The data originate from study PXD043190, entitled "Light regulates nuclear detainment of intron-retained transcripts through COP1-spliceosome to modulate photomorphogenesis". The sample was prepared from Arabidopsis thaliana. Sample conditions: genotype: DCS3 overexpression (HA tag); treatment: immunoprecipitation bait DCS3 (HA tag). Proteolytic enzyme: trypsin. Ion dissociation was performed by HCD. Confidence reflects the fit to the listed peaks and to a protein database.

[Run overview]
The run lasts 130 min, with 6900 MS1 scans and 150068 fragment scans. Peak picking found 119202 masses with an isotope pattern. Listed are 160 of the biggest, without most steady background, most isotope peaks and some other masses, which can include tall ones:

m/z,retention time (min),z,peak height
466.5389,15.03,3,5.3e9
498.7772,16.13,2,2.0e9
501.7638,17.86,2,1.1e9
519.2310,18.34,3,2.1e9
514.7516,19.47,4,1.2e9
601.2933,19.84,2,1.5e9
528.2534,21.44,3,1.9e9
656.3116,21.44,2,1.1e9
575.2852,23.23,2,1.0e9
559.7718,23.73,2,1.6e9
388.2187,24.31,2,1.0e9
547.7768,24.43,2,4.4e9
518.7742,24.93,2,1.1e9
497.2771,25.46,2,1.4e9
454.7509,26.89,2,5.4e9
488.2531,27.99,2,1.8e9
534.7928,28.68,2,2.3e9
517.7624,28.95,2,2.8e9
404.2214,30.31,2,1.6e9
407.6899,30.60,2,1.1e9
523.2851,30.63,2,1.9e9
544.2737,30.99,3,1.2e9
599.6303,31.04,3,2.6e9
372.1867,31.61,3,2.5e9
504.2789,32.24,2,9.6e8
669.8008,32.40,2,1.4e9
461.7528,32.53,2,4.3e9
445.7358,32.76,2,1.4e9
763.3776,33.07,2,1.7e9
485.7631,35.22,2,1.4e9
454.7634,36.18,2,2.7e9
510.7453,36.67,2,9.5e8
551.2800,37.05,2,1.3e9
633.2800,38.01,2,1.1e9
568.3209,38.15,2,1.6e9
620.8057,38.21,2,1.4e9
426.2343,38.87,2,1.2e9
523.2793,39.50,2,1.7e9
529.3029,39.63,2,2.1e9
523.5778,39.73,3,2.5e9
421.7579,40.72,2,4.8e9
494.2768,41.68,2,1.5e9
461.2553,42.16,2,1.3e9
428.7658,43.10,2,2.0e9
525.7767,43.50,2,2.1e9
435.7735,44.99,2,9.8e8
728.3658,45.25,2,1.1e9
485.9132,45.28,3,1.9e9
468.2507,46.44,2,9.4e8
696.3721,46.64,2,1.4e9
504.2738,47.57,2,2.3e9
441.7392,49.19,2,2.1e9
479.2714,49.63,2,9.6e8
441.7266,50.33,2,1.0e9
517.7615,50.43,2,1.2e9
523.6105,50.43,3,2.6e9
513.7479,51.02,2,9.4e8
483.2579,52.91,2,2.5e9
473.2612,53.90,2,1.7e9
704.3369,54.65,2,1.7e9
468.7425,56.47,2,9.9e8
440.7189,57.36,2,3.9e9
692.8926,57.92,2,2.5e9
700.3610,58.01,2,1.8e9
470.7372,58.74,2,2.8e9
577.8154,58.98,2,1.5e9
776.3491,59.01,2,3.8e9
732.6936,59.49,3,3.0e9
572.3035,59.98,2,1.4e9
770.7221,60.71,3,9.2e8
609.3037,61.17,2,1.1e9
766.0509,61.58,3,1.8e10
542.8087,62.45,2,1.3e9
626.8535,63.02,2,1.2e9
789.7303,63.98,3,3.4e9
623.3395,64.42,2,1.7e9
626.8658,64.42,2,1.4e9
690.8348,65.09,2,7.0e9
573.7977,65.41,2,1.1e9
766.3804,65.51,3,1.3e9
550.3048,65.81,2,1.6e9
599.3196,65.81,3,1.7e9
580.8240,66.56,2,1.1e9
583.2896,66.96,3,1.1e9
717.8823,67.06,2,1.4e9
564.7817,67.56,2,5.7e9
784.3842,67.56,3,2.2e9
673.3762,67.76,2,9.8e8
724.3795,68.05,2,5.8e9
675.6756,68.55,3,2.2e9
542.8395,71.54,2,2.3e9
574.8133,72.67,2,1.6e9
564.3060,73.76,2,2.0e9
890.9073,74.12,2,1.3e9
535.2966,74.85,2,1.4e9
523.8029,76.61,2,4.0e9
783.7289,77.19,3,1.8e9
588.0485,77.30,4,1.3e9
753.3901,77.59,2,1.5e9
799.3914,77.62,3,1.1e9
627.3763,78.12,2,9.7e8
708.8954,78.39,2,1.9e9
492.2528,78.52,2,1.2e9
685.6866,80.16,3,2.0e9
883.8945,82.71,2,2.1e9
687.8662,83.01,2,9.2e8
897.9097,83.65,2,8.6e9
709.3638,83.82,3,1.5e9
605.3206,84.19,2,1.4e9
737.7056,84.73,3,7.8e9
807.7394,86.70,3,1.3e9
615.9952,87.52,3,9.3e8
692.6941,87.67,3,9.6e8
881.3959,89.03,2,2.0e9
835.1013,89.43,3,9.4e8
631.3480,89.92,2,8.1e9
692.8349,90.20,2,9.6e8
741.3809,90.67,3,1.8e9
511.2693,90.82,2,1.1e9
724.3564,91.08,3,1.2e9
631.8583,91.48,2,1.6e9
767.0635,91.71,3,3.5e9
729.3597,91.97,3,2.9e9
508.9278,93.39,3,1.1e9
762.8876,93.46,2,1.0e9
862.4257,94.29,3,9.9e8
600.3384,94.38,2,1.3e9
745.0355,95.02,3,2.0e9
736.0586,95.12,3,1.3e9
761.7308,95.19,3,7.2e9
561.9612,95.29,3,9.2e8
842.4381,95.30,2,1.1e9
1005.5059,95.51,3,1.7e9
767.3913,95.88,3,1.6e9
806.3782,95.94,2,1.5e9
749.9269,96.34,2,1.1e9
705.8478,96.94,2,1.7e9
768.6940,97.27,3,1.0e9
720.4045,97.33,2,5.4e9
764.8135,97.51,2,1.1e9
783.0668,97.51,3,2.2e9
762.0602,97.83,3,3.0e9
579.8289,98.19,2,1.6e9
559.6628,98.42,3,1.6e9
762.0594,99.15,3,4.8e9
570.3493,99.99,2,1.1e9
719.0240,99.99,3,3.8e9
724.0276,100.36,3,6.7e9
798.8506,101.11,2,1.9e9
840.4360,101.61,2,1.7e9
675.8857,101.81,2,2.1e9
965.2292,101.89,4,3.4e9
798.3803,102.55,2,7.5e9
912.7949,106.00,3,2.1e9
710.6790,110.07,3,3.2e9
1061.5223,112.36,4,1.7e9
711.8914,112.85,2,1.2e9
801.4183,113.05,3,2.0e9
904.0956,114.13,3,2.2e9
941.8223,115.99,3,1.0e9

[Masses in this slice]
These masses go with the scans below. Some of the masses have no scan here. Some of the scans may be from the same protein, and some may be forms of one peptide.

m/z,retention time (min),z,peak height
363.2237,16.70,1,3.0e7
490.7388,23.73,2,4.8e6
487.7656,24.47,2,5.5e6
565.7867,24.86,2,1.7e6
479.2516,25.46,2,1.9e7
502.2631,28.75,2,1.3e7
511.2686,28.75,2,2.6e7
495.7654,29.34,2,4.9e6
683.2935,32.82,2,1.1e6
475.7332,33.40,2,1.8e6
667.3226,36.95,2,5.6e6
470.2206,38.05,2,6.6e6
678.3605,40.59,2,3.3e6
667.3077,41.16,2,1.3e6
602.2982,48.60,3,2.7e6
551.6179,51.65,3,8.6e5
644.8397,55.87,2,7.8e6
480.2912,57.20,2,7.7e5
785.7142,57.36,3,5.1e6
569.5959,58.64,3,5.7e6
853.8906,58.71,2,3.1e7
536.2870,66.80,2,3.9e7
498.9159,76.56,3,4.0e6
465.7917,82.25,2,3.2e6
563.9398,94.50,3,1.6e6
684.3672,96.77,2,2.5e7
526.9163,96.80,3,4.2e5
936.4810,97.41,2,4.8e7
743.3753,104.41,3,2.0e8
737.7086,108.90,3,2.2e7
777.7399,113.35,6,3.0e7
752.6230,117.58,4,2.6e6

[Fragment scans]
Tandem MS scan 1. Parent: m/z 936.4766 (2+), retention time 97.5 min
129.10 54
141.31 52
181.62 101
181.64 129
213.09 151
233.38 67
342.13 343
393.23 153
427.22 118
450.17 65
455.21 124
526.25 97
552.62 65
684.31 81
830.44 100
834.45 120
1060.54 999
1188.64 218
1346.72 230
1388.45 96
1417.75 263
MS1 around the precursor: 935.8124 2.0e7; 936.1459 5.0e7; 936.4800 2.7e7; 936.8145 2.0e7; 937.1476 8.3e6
Best hit: PDEIAGTKPEGIGVDFAR (very likely)
Peaks accounted for: 1060.54 is y10; 342.13 is b3; 1417.75 is y14; 1346.72 is y13; 1188.64 is y11; 393.23 is y3; 213.09 is b2; 455.21 is b4; 834.45 is y8; 427.22 is a4; 830.44 is y16++; 526.25 is b5; 684.31 is b7

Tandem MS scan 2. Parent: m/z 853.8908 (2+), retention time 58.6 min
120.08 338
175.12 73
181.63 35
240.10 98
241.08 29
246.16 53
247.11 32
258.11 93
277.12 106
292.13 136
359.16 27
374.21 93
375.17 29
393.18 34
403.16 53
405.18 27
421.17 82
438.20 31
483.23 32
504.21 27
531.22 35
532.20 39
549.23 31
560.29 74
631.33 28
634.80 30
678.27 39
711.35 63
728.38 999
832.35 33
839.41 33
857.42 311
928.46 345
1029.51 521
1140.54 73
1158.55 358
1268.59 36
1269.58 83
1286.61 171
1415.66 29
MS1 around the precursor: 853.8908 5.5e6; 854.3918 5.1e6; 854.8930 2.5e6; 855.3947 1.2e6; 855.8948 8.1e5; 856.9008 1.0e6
Best hit: SGFEQETAEPAWQAR (near certain)
Peaks accounted for: 728.38 is y6; 1029.51 is y9; 1158.55 is y10; 928.46 is y8; 120.08 is F immonium; 857.42 is y7; 1286.61 is y11; 292.13 is b3; 277.12 is int FE; 240.10 is int EQ-H2O; 374.21 is y3; 258.11 is int EQ; 1269.58 is y11-NH3; 421.17 is b4; 560.29 is y4; 1140.54 is y10-H2O; 175.12 is y1; 711.35 is y6-NH3; 403.16 is b4-H2O; 246.16 is y2; 678.27 is b6; 532.20 is b5-NH3; 1268.59 is y11-H2O; 531.22 is b5-H2O; 393.18 is a4; 832.35 is b8-H2O; 839.41 is y7-H2O; 483.23 is int PAWQ; 549.23 is b5; 634.80 is y11-H2O++; 1415.66 is y12; 631.33 is y5; 405.18 is int FEQ; 359.16 is int QET

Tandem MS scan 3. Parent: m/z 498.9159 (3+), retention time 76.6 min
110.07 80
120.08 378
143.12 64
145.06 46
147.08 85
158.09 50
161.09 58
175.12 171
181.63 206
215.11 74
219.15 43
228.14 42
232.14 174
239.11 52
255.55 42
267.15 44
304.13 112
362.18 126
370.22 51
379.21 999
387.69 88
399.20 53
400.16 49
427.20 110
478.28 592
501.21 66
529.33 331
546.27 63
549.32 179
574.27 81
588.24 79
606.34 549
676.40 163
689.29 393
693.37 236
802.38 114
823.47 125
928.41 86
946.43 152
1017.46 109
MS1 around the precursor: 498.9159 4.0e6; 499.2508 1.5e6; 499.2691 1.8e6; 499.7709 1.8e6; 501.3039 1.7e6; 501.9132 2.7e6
Best hit: TSTHFDLSGAVFGR (near certain)
Peaks accounted for: 379.21 is y3; 478.28 is y4; 606.34 is y6; 689.29 is b6; 120.08 is F immonium; 693.37 is y7; 549.32 is y5; 232.14 is y2; 175.12 is y1; 946.43 is b9; 362.18 is y3-NH3; 802.38 is b7; 427.20 is b4; 1017.46 is b10; 928.41 is b9-H2O; 574.27 is b5; 110.07 is H immonium; 215.11 is y2-NH3; 501.21 is int THFD; 546.27 is a5; 161.09 is a2; 399.20 is a4; 239.11 is int TH; 158.09 is y1-NH3; 145.06 is int SG; 228.14 is int GAV

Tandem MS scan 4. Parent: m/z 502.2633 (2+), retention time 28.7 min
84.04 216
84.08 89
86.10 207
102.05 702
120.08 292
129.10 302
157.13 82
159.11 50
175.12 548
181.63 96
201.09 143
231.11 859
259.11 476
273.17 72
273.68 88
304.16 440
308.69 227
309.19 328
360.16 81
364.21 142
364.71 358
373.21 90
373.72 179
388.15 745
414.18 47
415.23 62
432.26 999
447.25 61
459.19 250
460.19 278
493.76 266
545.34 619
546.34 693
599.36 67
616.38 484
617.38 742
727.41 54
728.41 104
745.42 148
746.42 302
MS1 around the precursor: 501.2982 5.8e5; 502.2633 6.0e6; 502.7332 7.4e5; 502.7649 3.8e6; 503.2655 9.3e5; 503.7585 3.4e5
Best hit: no reliable match

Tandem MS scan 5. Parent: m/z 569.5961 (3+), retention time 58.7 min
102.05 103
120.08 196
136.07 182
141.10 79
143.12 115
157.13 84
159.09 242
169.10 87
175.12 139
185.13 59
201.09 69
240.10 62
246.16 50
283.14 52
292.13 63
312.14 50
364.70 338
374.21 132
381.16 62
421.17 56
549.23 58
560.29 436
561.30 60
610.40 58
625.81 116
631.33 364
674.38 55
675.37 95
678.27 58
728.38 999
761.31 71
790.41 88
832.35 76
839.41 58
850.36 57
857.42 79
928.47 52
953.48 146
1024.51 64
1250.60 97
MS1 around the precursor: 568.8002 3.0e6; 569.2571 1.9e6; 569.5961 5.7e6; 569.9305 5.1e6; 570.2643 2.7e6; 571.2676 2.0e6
The same neutral mass as scan 2, at another charge and at about the same time. Recurring here: scan 2's y1, y2, y3, y4, y5, y6, y7 and y8.
Best hit: SGFEQETAEPAWQAR (near certain)
Peaks accounted for: 728.38 is y6; 560.29 is y4; 631.33 is y5; 364.70 is y6++; 159.09 is W immonium; 120.08 is F immonium; 175.12 is y1; 374.21 is y3; 102.05 is E immonium; 169.10 is int PA; 141.10 is int PA-CO; 857.42 is y7; 832.35 is b8-H2O; 761.31 is b7-H2O; 201.09 is int AE; 292.13 is b3; 549.23 is b5; 678.27 is b6; 839.41 is y7-H2O; 850.36 is b8; 421.17 is b4; 928.47 is y8; 246.16 is y2

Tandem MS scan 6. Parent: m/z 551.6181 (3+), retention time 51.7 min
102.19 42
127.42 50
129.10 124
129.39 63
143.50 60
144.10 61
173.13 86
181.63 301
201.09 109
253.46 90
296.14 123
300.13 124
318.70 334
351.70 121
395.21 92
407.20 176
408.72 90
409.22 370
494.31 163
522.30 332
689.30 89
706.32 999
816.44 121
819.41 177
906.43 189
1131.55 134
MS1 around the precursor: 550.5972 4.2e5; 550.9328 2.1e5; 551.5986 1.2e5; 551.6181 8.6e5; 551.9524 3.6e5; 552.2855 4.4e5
Best hit: LGTHLPQSLGNQMEK (very likely)
Peaks accounted for: 706.32 is y6; 409.22 is b4; 522.30 is b5; 906.43 is y8; 819.41 is y7; 407.20 is y3; 494.31 is a5; 1131.55 is y10; 129.10 is y1-H2O; 300.13 is int GNQ; 296.14 is int GTH; 816.44 is b8-H2O; 408.72 is b8-H2O++

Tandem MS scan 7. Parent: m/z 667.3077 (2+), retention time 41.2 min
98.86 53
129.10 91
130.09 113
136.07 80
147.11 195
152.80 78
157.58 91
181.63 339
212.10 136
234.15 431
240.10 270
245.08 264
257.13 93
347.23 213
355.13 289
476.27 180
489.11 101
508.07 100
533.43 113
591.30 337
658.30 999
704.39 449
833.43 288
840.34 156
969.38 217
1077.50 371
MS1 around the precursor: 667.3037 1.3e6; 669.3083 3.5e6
Best hit: QQDEELDELSK (near certain)
Peaks accounted for: 658.30 is precursor-H2O++; 704.39 is y6; 234.15 is y2; 1077.50 is y9; 591.30 is y5; 355.13 is b3-NH3; 833.43 is y7; 240.10 is b2-NH3; 245.08 is int DE; 969.38 is b8-H2O; 347.23 is y3; 147.11 is y1; 476.27 is y4; 840.34 is b7-H2O; 130.09 is y1-NH3; 257.13 is b2; 129.10 is y1-H2O

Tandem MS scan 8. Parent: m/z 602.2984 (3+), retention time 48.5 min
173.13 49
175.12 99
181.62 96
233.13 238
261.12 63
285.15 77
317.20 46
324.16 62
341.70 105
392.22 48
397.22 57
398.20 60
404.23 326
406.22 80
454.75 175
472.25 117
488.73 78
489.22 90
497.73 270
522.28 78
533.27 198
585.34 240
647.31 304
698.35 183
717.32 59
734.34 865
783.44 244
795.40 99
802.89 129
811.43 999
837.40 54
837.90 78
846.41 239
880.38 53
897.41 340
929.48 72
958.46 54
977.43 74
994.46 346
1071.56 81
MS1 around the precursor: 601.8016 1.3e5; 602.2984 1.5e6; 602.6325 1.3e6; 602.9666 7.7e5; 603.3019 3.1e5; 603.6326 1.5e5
Best hit: LSDRLPEPYSNESAAR (near certain)
Peaks accounted for: 811.43 is b7; 734.34 is y7; 994.46 is y9; 897.41 is y8; 404.23 is y4; 647.31 is y6; 497.73 is y9++; 783.44 is a7; 585.34 is b5; 846.41 is y15++; 233.13 is int PY-CO; 533.27 is y5; 454.75 is b8++; 802.89 is y14++; 472.25 is b4; 341.70 is b6++; 175.12 is y1; 489.22 is y9-NH3++; 406.22 is b7++; 488.73 is y9-H2O++; 837.90 is y15-NH3++; 977.43 is y9-NH3; 261.12 is int PY; 324.16 is y6++; 717.32 is y7-NH3; 397.22 is b7-H2O++; 837.40 is y15-H2O++; 880.38 is y8-NH3; 173.13 is a2; 317.20 is y3

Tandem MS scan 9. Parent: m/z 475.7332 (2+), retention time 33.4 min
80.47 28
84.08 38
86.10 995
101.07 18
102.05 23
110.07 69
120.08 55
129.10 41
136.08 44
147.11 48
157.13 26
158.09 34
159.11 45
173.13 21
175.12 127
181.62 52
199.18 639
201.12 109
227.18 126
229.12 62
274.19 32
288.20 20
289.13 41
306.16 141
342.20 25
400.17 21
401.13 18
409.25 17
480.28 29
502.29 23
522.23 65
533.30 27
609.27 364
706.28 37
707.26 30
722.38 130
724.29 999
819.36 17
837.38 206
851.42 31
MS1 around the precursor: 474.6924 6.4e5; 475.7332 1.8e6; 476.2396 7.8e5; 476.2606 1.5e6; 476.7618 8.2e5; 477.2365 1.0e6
Best hit: LLDSSEMR (very likely)
Peaks accounted for: 724.29 is y6; 86.10 is L/I immonium; 199.18 is a2; 609.27 is y5; 837.38 is y7; 306.16 is y2; 175.12 is y1; 227.18 is b2; 201.12 is int LD-CO; 522.23 is y4; 229.12 is int LD; 289.13 is y2-NH3; 706.28 is y6-H2O; 158.09 is y1-NH3; 707.26 is y6-NH3; 342.20 is b3; 102.05 is E immonium; 819.36 is y7-H2O

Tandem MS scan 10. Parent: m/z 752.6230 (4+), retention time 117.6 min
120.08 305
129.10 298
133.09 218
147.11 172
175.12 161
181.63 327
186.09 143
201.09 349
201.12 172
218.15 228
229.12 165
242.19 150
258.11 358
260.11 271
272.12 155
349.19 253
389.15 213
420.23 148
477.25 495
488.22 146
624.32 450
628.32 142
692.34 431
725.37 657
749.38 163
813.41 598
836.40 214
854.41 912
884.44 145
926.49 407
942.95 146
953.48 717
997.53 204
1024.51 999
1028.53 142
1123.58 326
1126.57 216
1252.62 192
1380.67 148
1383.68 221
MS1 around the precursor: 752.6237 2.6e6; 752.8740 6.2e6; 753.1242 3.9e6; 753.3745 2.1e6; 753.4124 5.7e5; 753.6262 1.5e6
Best hit: IKEEQGQIAEAADLMQEVAVETFGAMAK (near certain)
Peaks accounted for: 1024.51 is y10; 854.41 is y8; 953.48 is y9; 725.37 is y7; 813.41 is b7; 477.25 is y5; 624.32 is y6; 692.34 is b13++; 926.49 is b8; 258.11 is int EQ; 201.09 is int AE; 1123.58 is y11; 120.08 is F immonium; 129.10 is y1-H2O; 260.11 is int MQ; 349.19 is y3; 218.15 is y2; 1383.68 is b13; 1126.57 is b10; 836.40 is y8-H2O; 389.15 is int MQE; 997.53 is b9; 1252.62 is y12; 201.12 is y2-NH3; 147.11 is y1; 229.12 is int DL; 272.12 is int AEA; 242.19 is b2; 420.23 is y4; 488.22 is int DLMQ; 942.95 is b17++; 186.09 is int QG; 628.32 is b5

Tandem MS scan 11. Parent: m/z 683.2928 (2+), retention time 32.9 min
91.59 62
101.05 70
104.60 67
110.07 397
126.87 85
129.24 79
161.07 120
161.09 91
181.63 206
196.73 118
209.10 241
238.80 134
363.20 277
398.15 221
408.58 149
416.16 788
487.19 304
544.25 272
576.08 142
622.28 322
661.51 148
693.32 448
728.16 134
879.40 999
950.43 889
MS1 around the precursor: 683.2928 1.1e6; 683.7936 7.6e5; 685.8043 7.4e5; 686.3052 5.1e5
Best hit: DYHAWASGDTSR (near certain)
Peaks accounted for: 879.40 is y8; 950.43 is y9; 416.16 is b3; 693.32 is y7; 110.07 is H immonium; 622.28 is y6; 487.19 is b4; 363.20 is y3; 544.25 is y10++; 209.10 is int HA; 398.15 is b3-H2O

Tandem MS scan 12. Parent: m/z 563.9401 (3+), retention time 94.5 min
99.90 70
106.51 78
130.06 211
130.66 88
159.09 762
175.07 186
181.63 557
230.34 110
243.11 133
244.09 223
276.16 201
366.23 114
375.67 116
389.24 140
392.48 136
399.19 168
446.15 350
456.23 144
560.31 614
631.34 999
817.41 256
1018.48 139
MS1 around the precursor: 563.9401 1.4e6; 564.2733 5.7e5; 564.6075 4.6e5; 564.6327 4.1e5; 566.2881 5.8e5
Best hit: DSNEILNSWAGNLEK (near certain)
Peaks accounted for: 631.34 is y6; 159.09 is W immonium; 560.31 is y5; 446.15 is b4; 244.09 is int NE; 276.16 is y2; 175.07 is a2; 389.24 is y3; 243.11 is int AGN

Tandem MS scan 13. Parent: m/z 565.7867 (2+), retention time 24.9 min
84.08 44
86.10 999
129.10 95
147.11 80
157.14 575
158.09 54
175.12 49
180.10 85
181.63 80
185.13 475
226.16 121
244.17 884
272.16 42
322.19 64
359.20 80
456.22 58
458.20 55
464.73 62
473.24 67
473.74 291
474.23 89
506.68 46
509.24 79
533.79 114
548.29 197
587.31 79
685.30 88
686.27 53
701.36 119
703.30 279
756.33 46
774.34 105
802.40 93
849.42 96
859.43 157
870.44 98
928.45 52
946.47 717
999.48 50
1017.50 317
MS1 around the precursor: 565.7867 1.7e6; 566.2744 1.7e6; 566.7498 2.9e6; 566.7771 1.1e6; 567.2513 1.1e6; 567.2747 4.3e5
Best hit: IASGTNLDDPK (near certain)
Peaks accounted for: 86.10 is L/I immonium; 244.17 is y2; 946.47 is y9; 157.14 is a2; 185.13 is b2; 1017.50 is y10; 859.43 is y8; 226.16 is y2-H2O; 701.36 is y6; 129.10 is y1-H2O; 802.40 is y7; 474.23 is y4; 147.11 is y1; 359.20 is y3; 587.31 is y5; 464.73 is y9-H2O++; 456.22 is y4-H2O; 928.45 is y9-H2O; 999.48 is y10-H2O; 84.08 is K-NH3 immonium; 272.16 is b3

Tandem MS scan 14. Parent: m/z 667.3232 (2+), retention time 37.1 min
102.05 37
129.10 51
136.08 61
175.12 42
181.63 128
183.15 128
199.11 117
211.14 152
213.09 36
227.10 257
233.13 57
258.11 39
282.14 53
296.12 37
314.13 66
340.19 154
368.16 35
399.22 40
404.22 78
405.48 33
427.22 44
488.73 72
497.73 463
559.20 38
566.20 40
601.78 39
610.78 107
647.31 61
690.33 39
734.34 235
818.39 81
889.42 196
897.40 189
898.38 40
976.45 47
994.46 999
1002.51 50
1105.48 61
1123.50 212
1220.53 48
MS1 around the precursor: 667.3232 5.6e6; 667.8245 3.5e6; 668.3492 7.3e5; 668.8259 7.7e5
Compared with scan 8, this peptide measures about 471.24 Da lighter. Recurring here: scan 8's y1, y4, y6, y7, y8, y9 and y9++. Moved by the same mass, divided by the ion's charge: that scan's b7 to 340.19 (b3 here), y15++ to 610.78 (y11++ here).
Best hit: LPEPYSNESAAR (near certain)
Peaks accounted for: 994.46 is y9; 497.73 is y9++; 227.10 is int PE; 734.34 is y7; 1123.50 is y10; 897.40 is y8; 340.19 is b3; 211.14 is b2; 183.15 is a2; 199.11 is int PE-CO; 610.78 is y11++; 404.22 is y4; 488.73 is y9-H2O++; 136.08 is Y immonium; 1105.48 is y10-H2O; 647.31 is y6; 976.45 is y9-H2O; 175.12 is y1; 601.78 is y11-H2O++; 102.05 is E immonium

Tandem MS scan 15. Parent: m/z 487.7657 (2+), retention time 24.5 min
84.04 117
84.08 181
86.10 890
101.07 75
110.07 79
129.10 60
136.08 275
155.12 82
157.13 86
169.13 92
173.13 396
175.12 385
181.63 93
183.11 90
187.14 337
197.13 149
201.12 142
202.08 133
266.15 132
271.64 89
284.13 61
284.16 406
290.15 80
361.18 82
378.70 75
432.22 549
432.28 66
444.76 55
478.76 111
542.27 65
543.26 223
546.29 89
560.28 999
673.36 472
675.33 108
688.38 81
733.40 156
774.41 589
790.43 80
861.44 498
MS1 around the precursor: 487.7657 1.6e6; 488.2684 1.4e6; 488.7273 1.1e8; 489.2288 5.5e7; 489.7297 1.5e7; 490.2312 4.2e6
Best hit: LSTIQAADR (near certain)
Peaks accounted for: 560.28 is y5; 86.10 is L/I immonium; 774.41 is y7; 432.22 is y4; 861.44 is y8; 673.36 is y6; 284.16 is b3-H2O; 173.13 is a2; 175.12 is y1; 543.26 is y5-NH3; 201.12 is b2; 84.04 is Q-NH3 immonium; 478.76 is precursor-H2O++; 183.11 is b2-H2O; 271.64 is y5-H2O++; 361.18 is y3; 290.15 is y2; 101.07 is Q immonium; 378.70 is y7-H2O++; 542.27 is y5-H2O

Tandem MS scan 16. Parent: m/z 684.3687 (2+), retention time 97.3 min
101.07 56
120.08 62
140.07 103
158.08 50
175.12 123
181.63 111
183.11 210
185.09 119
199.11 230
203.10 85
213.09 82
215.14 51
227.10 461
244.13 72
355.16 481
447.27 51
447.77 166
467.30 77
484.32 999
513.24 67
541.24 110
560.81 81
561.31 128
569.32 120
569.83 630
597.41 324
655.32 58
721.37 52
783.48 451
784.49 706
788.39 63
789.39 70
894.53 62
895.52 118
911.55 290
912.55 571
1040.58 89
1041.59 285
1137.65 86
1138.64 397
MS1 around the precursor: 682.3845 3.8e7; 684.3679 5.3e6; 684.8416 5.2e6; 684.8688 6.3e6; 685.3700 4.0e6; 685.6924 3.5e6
Best hit: ETPEQWIPVLR (near certain)
Peaks accounted for: 484.32 is y4; 355.16 is int PEQ; 783.48 is y6; 597.41 is y5; 911.55 is y7; 175.12 is y1; 569.32 is y9++; 541.24 is int PEQW; 1040.58 is y8; 1137.65 is y9; 203.10 is a2; 213.09 is b2-H2O; 560.81 is y9-NH3++; 467.30 is y4-NH3; 101.07 is Q immonium

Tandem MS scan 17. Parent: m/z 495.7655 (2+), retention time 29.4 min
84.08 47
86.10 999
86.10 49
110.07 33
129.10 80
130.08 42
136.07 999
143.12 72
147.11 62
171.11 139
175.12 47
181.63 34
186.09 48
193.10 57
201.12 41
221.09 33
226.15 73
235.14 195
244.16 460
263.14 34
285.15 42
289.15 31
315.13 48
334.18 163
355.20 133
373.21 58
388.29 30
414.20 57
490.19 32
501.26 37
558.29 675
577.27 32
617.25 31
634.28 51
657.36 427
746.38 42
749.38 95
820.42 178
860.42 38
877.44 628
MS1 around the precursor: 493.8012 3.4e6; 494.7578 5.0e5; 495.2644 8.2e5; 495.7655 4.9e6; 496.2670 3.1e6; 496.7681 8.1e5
Best hit: IGYVGQEPK (near certain)
Peaks accounted for: 86.10 is L/I immonium; 136.07 is Y immonium; 558.29 is y5; 877.44 is y8; 244.16 is y2; 657.36 is y6; 235.14 is int YV-CO; 820.42 is y7; 334.18 is b3; 171.11 is b2; 355.20 is y3-H2O; 129.10 is y1-H2O; 226.15 is y2-H2O; 143.12 is a2; 147.11 is y1; 373.21 is y3; 414.20 is int VGQE; 193.10 is int GY-CO; 186.09 is int GQ; 315.13 is int GQE; 84.08 is K-NH3 immonium; 285.15 is int VGQ; 130.08 is y1-NH3; 860.42 is y8-NH3; 501.26 is y4; 263.14 is int YV; 221.09 is int GY

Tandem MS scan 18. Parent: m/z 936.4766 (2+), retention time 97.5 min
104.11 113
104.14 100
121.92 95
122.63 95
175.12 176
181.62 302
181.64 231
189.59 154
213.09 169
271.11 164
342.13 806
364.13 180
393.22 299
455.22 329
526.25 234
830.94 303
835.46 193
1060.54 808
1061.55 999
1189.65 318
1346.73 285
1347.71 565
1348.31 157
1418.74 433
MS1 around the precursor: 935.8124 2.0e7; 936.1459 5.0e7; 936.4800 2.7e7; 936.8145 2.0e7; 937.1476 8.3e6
Same precursor as scan 1 and at about the same time. The peaks in common include scan 1's b2, b3, b4, b5, y3, y10 and y13.
Best hit: PDEIAGTKPEGIGVDFAR (very likely)
Peaks accounted for: 1061.55 is y10 13C; 1060.54 is y10; 342.13 is b3; 455.22 is b4; 393.22 is y3; 1346.73 is y13; 526.25 is b5; 175.12 is y1; 213.09 is b2

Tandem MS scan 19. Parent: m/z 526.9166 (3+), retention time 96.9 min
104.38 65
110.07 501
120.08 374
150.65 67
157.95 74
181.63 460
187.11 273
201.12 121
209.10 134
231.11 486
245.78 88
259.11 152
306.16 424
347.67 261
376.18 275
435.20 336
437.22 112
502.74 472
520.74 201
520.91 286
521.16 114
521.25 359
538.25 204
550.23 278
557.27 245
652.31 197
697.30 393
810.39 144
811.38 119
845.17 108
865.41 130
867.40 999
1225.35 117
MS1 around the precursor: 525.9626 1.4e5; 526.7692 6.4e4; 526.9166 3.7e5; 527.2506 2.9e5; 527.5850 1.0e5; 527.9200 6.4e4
Best hit: QFDIAHGLFDEMR (near certain)
Peaks accounted for: 867.40 is y7; 110.07 is H immonium; 502.74 is y8++; 306.16 is y2; 697.30 is y5; 120.08 is F immonium; 521.25 is precursor-H2O+++ 13C; 435.20 is y3; 520.91 is precursor-H2O+++; 550.23 is y4; 376.18 is b7-H2O++; 347.67 is b6-H2O++; 557.27 is b5-H2O; 538.25 is y9++; 652.31 is y11++; 259.11 is b2-NH3; 810.39 is y6; 209.10 is y3-H2O++; 437.22 is int DIAH

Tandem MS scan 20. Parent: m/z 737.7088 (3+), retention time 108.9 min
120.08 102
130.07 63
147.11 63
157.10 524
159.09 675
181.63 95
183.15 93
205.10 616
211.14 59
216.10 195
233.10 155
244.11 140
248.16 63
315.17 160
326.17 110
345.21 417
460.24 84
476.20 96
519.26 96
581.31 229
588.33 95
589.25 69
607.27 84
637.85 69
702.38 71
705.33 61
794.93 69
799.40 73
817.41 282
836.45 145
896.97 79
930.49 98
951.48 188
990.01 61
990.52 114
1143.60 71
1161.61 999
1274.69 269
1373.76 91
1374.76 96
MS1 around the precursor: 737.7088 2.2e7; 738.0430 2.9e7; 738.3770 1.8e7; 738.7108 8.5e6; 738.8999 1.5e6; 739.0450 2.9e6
Best hit: TMWGFSQVLPIDTFKDPTK (near certain)
Peaks accounted for: 1161.61 is y10; 159.09 is W immonium; 205.10 is a2; 345.21 is y3; 1274.69 is y11; 581.31 is y10++; 216.10 is int SQ; 951.48 is y8; 315.17 is int SQV; 233.10 is b2; 836.45 is y7; 244.11 is int WG; 990.52 is y17++ 13C; 326.17 is int PID; 120.08 is F immonium; 476.20 is b4; 1374.76 is y12 13C; 588.33 is y5; 183.15 is int LP-CO; 1373.76 is y12; 460.24 is y4; 896.97 is y16++; 1143.60 is y10-H2O; 702.38 is int PIDTFK; 794.93 is y14++; 637.85 is y11++; 147.11 is y1; 248.16 is y2; 990.01 is y17++; 211.14 is int LP

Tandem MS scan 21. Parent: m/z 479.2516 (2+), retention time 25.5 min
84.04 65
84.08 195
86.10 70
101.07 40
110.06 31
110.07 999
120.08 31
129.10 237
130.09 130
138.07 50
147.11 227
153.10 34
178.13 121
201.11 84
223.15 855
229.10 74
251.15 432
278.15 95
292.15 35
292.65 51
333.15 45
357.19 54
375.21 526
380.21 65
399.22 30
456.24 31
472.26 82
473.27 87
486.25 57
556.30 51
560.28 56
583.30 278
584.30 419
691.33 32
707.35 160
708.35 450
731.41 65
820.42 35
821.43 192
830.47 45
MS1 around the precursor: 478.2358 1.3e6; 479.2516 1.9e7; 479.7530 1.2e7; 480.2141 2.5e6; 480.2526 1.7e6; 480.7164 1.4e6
Best hit: HIFGQPMK (near certain)
Peaks accounted for: 110.07 is H immonium; 223.15 is a2; 375.21 is y3; 251.15 is b2; 583.30 is b5; 129.10 is y1-H2O; 147.11 is y1; 84.08 is K-NH3 immonium; 707.35 is y6; 130.09 is y1-NH3; 278.15 is y2; 201.11 is int PM-CO; 229.10 is int PM; 86.10 is L/I immonium; 380.21 is b3-H2O; 84.04 is Q-NH3 immonium; 560.28 is y5; 357.19 is y3-H2O; 333.15 is int FGQ; 101.07 is Q immonium; 292.15 is b5++; 120.08 is F immonium

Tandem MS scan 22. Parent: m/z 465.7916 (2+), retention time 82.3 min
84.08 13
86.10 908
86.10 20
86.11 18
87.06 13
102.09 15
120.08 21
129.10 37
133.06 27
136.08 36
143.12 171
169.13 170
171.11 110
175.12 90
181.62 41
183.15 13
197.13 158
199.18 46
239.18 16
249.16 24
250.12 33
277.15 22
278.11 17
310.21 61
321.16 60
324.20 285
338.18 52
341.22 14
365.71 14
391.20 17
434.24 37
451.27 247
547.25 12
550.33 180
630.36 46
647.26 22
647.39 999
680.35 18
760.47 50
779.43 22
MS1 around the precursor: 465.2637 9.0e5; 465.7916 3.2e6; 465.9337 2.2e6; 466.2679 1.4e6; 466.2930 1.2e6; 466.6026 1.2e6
Best hit: GLIPVIYR (near certain)
Peaks accounted for: 647.39 is y5; 86.10 is L/I immonium; 324.20 is y5++; 451.27 is y3; 550.33 is y4; 143.12 is a2; 169.13 is int PV-CO; 197.13 is int PV; 171.11 is b2; 175.12 is y1; 310.21 is int IPV; 321.16 is y2-NH3; 338.18 is y2; 760.47 is y6; 630.36 is y5-NH3; 434.24 is y3-NH3; 136.08 is Y immonium; 249.16 is int IY-CO; 277.15 is int IY

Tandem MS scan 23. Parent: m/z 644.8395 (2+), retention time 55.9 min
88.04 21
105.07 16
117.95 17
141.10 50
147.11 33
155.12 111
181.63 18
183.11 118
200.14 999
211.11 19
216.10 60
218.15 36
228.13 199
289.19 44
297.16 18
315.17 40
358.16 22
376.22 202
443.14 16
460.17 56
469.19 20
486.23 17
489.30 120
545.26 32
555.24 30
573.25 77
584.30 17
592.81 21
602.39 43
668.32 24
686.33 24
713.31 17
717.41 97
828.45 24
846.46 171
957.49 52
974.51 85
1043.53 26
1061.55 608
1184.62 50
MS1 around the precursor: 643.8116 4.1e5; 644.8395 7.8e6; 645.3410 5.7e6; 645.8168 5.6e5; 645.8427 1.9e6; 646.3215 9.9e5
Best hit: NISQEDIISAAK (near certain)
Peaks accounted for: 200.14 is a2; 1061.55 is y10; 376.22 is y4; 228.13 is b2; 846.46 is y8; 489.30 is y5; 717.41 is y7; 974.51 is y9; 216.10 is int SQ; 460.17 is int SQED; 957.49 is y9-NH3; 289.19 is y3; 602.39 is y6; 315.17 is b3; 218.15 is y2; 147.11 is y1; 555.24 is b5-NH3; 1043.53 is y10-H2O; 828.45 is y8-H2O; 358.16 is int EDI; 88.04 is D immonium; 211.11 is b2-NH3; 297.16 is b3-H2O

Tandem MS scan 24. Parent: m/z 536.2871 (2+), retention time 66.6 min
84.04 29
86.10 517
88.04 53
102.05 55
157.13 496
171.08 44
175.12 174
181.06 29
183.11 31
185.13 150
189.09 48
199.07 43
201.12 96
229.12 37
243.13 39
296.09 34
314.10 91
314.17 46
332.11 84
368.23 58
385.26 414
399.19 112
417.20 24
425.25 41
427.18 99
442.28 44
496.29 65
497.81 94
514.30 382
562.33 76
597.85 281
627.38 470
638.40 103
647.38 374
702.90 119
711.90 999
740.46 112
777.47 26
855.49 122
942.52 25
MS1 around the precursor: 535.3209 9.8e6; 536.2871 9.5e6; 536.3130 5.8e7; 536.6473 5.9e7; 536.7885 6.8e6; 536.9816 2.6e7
Best hit: IEVSEEPLR (very likely)
Peaks accounted for: 86.10 is L/I immonium; 385.26 is y3; 514.30 is y4; 175.12 is y1; 496.29 is y4-H2O; 368.23 is y3-NH3; 102.05 is E immonium; 243.13 is b2; 84.04 is E-H2O immonium

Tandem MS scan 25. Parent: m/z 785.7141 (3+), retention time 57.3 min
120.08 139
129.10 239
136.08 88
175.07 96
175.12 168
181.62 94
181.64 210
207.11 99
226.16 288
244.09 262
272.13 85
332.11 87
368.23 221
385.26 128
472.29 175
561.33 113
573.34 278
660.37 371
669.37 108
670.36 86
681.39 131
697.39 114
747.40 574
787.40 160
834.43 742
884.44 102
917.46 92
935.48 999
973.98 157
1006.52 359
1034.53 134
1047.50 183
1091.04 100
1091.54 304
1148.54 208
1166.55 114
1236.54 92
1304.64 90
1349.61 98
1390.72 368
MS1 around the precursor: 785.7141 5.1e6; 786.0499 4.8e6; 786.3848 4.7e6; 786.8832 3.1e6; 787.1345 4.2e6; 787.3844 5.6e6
Best hit: SSSFDESPKPSSLATSSSTSPIR (near certain)
Peaks accounted for: 935.48 is y9; 834.43 is y8; 747.40 is y7; 660.37 is y6; 1390.72 is y14; 1006.52 is y10; 226.16 is int PK; 573.34 is y5; 244.09 is b3-H2O; 368.23 is y3-NH3; 472.29 is y4; 175.12 is y1; 973.98 is y19++; 120.08 is F immonium; 385.26 is y3; 1091.04 is y21++; 1349.61 is b13; 175.07 is b2; 917.46 is y9-H2O; 1236.54 is b12; 332.11 is int DES; 272.13 is int PSS

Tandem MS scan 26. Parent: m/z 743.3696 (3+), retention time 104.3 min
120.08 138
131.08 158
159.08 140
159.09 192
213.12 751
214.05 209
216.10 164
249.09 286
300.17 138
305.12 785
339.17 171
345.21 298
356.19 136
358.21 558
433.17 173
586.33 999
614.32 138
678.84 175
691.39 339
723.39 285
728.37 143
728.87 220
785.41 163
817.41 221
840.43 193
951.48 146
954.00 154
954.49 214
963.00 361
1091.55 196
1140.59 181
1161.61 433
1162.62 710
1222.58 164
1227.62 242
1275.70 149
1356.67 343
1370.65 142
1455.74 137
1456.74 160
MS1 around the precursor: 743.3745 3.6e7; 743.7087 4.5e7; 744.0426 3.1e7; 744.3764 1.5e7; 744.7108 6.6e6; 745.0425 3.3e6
Best hit: TM(ox)WGFSQ(deam)VLPIDTFKDPTK (toss-up)
Peaks accounted for: 1161.61 is y10; 345.21 is y3; 249.09 is b2; 159.09 is W immonium; 951.48 is y8; 120.08 is F immonium

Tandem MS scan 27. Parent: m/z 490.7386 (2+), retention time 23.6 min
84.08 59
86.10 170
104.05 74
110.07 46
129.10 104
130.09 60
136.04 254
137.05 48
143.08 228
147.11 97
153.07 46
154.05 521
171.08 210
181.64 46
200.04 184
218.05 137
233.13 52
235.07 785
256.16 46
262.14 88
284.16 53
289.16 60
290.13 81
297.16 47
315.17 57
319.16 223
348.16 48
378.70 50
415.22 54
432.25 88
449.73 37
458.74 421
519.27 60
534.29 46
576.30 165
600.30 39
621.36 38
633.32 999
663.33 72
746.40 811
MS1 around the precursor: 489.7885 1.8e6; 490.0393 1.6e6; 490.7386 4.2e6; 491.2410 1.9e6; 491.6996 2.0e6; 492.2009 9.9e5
Best hit: SM(ox)IGGSLGDK (near certain)
Peaks accounted for: 633.32 is y7; 746.40 is y8; 235.07 is b2; 458.74 is precursor-CH4SO++; 319.16 is y3; 171.08 is b2-CH4SO; 86.10 is L/I immonium; 576.30 is y6; 129.10 is y1-H2O; 147.11 is y1; 262.14 is y2; 432.25 is y4; 104.05 is M immonium; 519.27 is y5; 130.09 is y1-NH3; 84.08 is K-NH3 immonium; 315.17 is int IGGS; 284.16 is b3-CH4SO; 348.16 is b3

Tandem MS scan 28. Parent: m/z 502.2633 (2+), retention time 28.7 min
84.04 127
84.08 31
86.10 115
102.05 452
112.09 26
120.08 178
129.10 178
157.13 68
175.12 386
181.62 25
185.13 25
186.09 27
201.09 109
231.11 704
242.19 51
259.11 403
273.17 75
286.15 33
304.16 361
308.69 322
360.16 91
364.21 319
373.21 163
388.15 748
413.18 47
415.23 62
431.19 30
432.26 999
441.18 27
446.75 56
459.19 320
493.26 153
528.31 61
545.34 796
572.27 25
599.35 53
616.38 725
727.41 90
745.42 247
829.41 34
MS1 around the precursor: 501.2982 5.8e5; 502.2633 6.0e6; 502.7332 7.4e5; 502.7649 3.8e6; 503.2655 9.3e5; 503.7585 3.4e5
Best hit: unidentified

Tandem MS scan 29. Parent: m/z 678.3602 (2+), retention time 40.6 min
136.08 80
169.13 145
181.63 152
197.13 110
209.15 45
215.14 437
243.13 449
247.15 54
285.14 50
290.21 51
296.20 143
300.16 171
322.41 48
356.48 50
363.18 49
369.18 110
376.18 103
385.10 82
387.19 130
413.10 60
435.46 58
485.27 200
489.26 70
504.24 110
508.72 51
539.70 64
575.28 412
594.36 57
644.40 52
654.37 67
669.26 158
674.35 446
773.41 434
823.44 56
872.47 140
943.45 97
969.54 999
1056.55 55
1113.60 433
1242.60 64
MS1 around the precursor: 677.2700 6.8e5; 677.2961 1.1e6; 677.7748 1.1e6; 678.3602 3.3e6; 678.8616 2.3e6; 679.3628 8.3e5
Best hit: LEGSPVVVAQNDK (near certain)
Peaks accounted for: 969.54 is y9; 243.13 is b2; 674.35 is y6; 215.14 is a2; 773.41 is y7; 1113.60 is y11; 575.28 is y5; 485.27 is y9++; 300.16 is b3; 169.13 is int PV-CO; 296.20 is int PVV; 872.47 is y8; 387.19 is b4; 504.24 is y4; 197.13 is int PV; 369.18 is b4-H2O; 376.18 is y3

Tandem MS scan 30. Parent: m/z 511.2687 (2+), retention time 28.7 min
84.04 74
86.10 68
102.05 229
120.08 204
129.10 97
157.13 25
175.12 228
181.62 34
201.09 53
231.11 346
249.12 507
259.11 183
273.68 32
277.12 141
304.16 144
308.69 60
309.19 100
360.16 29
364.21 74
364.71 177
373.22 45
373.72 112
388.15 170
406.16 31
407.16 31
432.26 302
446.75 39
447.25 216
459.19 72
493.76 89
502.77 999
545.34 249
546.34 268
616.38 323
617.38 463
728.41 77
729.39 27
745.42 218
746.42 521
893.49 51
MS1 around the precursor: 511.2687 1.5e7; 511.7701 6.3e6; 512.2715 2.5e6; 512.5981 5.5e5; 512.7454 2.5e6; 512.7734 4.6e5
Best hit: EFEALKER (near certain)
Peaks accounted for: 249.12 is a2; 616.38 is y5; 432.26 is y3; 545.34 is y4; 102.05 is a1; 175.12 is y1; 745.42 is y6; 120.08 is F immonium; 259.11 is b2-H2O; 388.15 is b3-H2O; 304.16 is y2; 277.12 is b2; 84.04 is E-H2O immonium; 364.21 is y6-H2O++; 459.19 is b4-H2O; 86.10 is L/I immonium; 308.69 is y5++; 201.09 is int EA; 373.22 is y6++; 446.75 is y7++; 406.16 is b3

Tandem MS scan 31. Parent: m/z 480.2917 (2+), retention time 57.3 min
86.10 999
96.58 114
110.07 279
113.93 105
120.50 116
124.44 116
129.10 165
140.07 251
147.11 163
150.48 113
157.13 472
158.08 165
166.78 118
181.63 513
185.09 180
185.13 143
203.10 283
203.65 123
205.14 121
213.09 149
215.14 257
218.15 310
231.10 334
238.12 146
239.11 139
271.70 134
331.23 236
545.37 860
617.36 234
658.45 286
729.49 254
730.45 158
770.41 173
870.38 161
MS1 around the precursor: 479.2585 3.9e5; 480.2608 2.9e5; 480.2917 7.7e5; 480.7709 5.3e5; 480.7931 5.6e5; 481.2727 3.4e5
Best hit: ETAITILAK (near certain)
Peaks accounted for: 86.10 is L/I immonium; 545.37 is y5; 157.13 is int AI-CO; 231.10 is b2; 218.15 is y2; 658.45 is y6; 203.10 is a2; 215.14 is int IT; 729.49 is y7; 331.23 is y3; 129.10 is y1-H2O; 147.11 is y1; 213.09 is b2-H2O; 185.13 is int AI

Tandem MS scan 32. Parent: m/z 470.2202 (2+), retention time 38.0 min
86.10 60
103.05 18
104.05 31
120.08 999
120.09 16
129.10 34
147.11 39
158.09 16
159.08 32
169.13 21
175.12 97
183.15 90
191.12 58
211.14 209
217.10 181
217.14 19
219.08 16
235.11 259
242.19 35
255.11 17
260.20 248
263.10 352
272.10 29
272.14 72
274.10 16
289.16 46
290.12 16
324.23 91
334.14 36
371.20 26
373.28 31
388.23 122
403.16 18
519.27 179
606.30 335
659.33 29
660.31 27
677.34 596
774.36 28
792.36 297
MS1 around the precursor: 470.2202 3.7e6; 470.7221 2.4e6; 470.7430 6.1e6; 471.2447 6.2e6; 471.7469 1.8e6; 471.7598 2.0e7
Best hit: FDASMVNR (near certain)
Peaks accounted for: 120.08 is F immonium; 677.34 is y6; 263.10 is b2; 606.30 is y5; 792.36 is y7; 235.11 is a2; 519.27 is y4; 388.23 is y3; 175.12 is y1; 272.14 is y2-NH3; 289.16 is y2; 334.14 is b3; 159.08 is int AS; 104.05 is M immonium; 659.33 is y6-H2O; 272.10 is int ASM-H2O; 774.36 is y7-H2O; 660.31 is y6-NH3; 371.20 is y3-NH3; 403.16 is b4-H2O; 274.10 is int DAS; 158.09 is y1-NH3; 219.08 is int SM; 290.12 is int ASM

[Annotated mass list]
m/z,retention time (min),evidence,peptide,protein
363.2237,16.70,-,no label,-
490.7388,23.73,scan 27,SM(ox)IGGSLGDK,RPN5A
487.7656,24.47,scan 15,LSTIQAADR,ABCB26
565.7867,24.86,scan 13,IASGTNLDDPK,ARM repeat superfamily protein (F4IVJ8)
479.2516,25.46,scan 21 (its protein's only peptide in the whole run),HIFGQPMK,UBP1A (rests on one peptide)
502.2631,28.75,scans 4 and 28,no label,-
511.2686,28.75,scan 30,EFEALKER,GNAT7
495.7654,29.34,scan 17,IGYVGQEPK,ABCB26
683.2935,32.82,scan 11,DYHAWASGDTSR,At5g04440 (Q500X2)
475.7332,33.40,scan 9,LLDSSEMR,ARM repeat superfamily protein (F4IVJ8)
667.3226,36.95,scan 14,LPEPYSNESAAR,CYC1-2
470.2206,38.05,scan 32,FDASMVNR,At5g04440 (Q500X2)
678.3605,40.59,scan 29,LEGSPVVVAQNDK,At5g04440 (Q500X2)
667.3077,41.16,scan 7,QQDEELDELSK,SYP61
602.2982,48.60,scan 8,LSDRLPEPYSNESAAR,CYC1-2
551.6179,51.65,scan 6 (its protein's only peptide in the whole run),LGTHLPQSLGNQMEK,MED13 (rests on one peptide)
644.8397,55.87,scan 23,NISQEDIISAAK,ABCB26
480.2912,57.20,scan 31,ETAITILAK,At5g39980
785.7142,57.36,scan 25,SSSFDESPKPSSLATSSSTSPIR,At5g04440 (Q500X2)
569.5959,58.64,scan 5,SGFEQETAEPAWQAR,GNAT7
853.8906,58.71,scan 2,SGFEQETAEPAWQAR,GNAT7
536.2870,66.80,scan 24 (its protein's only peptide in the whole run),IEVSEEPLR,CLPS3 (rests on one peptide)
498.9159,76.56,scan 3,TSTHFDLSGAVFGR,EXPB3
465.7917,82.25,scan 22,GLIPVIYR,EXPB3
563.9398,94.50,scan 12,DSNEILNSWAGNLEK,RPN5A
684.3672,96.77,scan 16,ETPEQWIPVLR,RPN5A
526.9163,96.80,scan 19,QFDIAHGLFDEMR,At5g39980
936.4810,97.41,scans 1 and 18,PDEIAGTKPEGIGVDFAR,GNAT7
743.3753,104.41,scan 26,TM(ox)WGFSQ(deam)VLPIDTFKDPTK (only a guess),"MATH domain-containing protein (A0A384KW99), if the peptide is right"
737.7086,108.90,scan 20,TMWGFSQVLPIDTFKDPTK,MATH domain-containing protein (A0A384KW99)
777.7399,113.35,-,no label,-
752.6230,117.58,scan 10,IKEEQGQIAEAADLMQEVAVETFGAMAK,RPN5A

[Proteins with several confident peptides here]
- Scans 1, 2, 5, 18 and 30: 3 peptides of GCN5-related N-acetyltransferase 7, chloroplastic (GNAT7, Q94AC8). These scans cover residues 101-108, 166-183 and 238-252 of its 274 residues.
- Scans 3 and 22: 2 peptides of Expansin-B3 (EXPB3, Q9M0I2). These scans cover residues 119-132 and 146-153 of its 264 residues.
- Scans 8 and 14: 2 peptides of Cytochrome c1 2, heme protein, mitochondrial (CYC1-2, Q9FKS5). These scans cover residues 153-168 of its 307 residues.
- Scans 9 and 13: 2 peptides of ARM repeat superfamily protein (At2g26780, F4IVJ8). These scans cover residues 267-277 and 567-574 of its 1826 residues.
- Scans 10, 12, 16 and 27: 4 peptides of 26S proteasome non-ATPase regulatory subunit 12 homolog A (RPN5A, Q9FIB6). These scans cover residues 119-146, 248-258, 323-332 and 403-417 of its 442 residues.
- Scans 11, 25, 29 and 32: 4 peptides of At5g04440 (At5g04440, Q500X2). These scans cover residues 36-58, 151-171 and 236-247 of its 255 residues.
- Scans 15, 17 and 23: 3 peptides of ABC transporter B family member 26, chloroplastic (ABCB26, Q8RY46). These scans cover residues 533-541, 558-569 and 655-663 of its 700 residues.
- Scans 19 and 31: 2 peptides of Pentatricopeptide repeat-containing protein At5g39980, chloroplastic (At5g39980, Q9FLD8). These scans cover residues 170-182 and 505-513 of its 678 residues.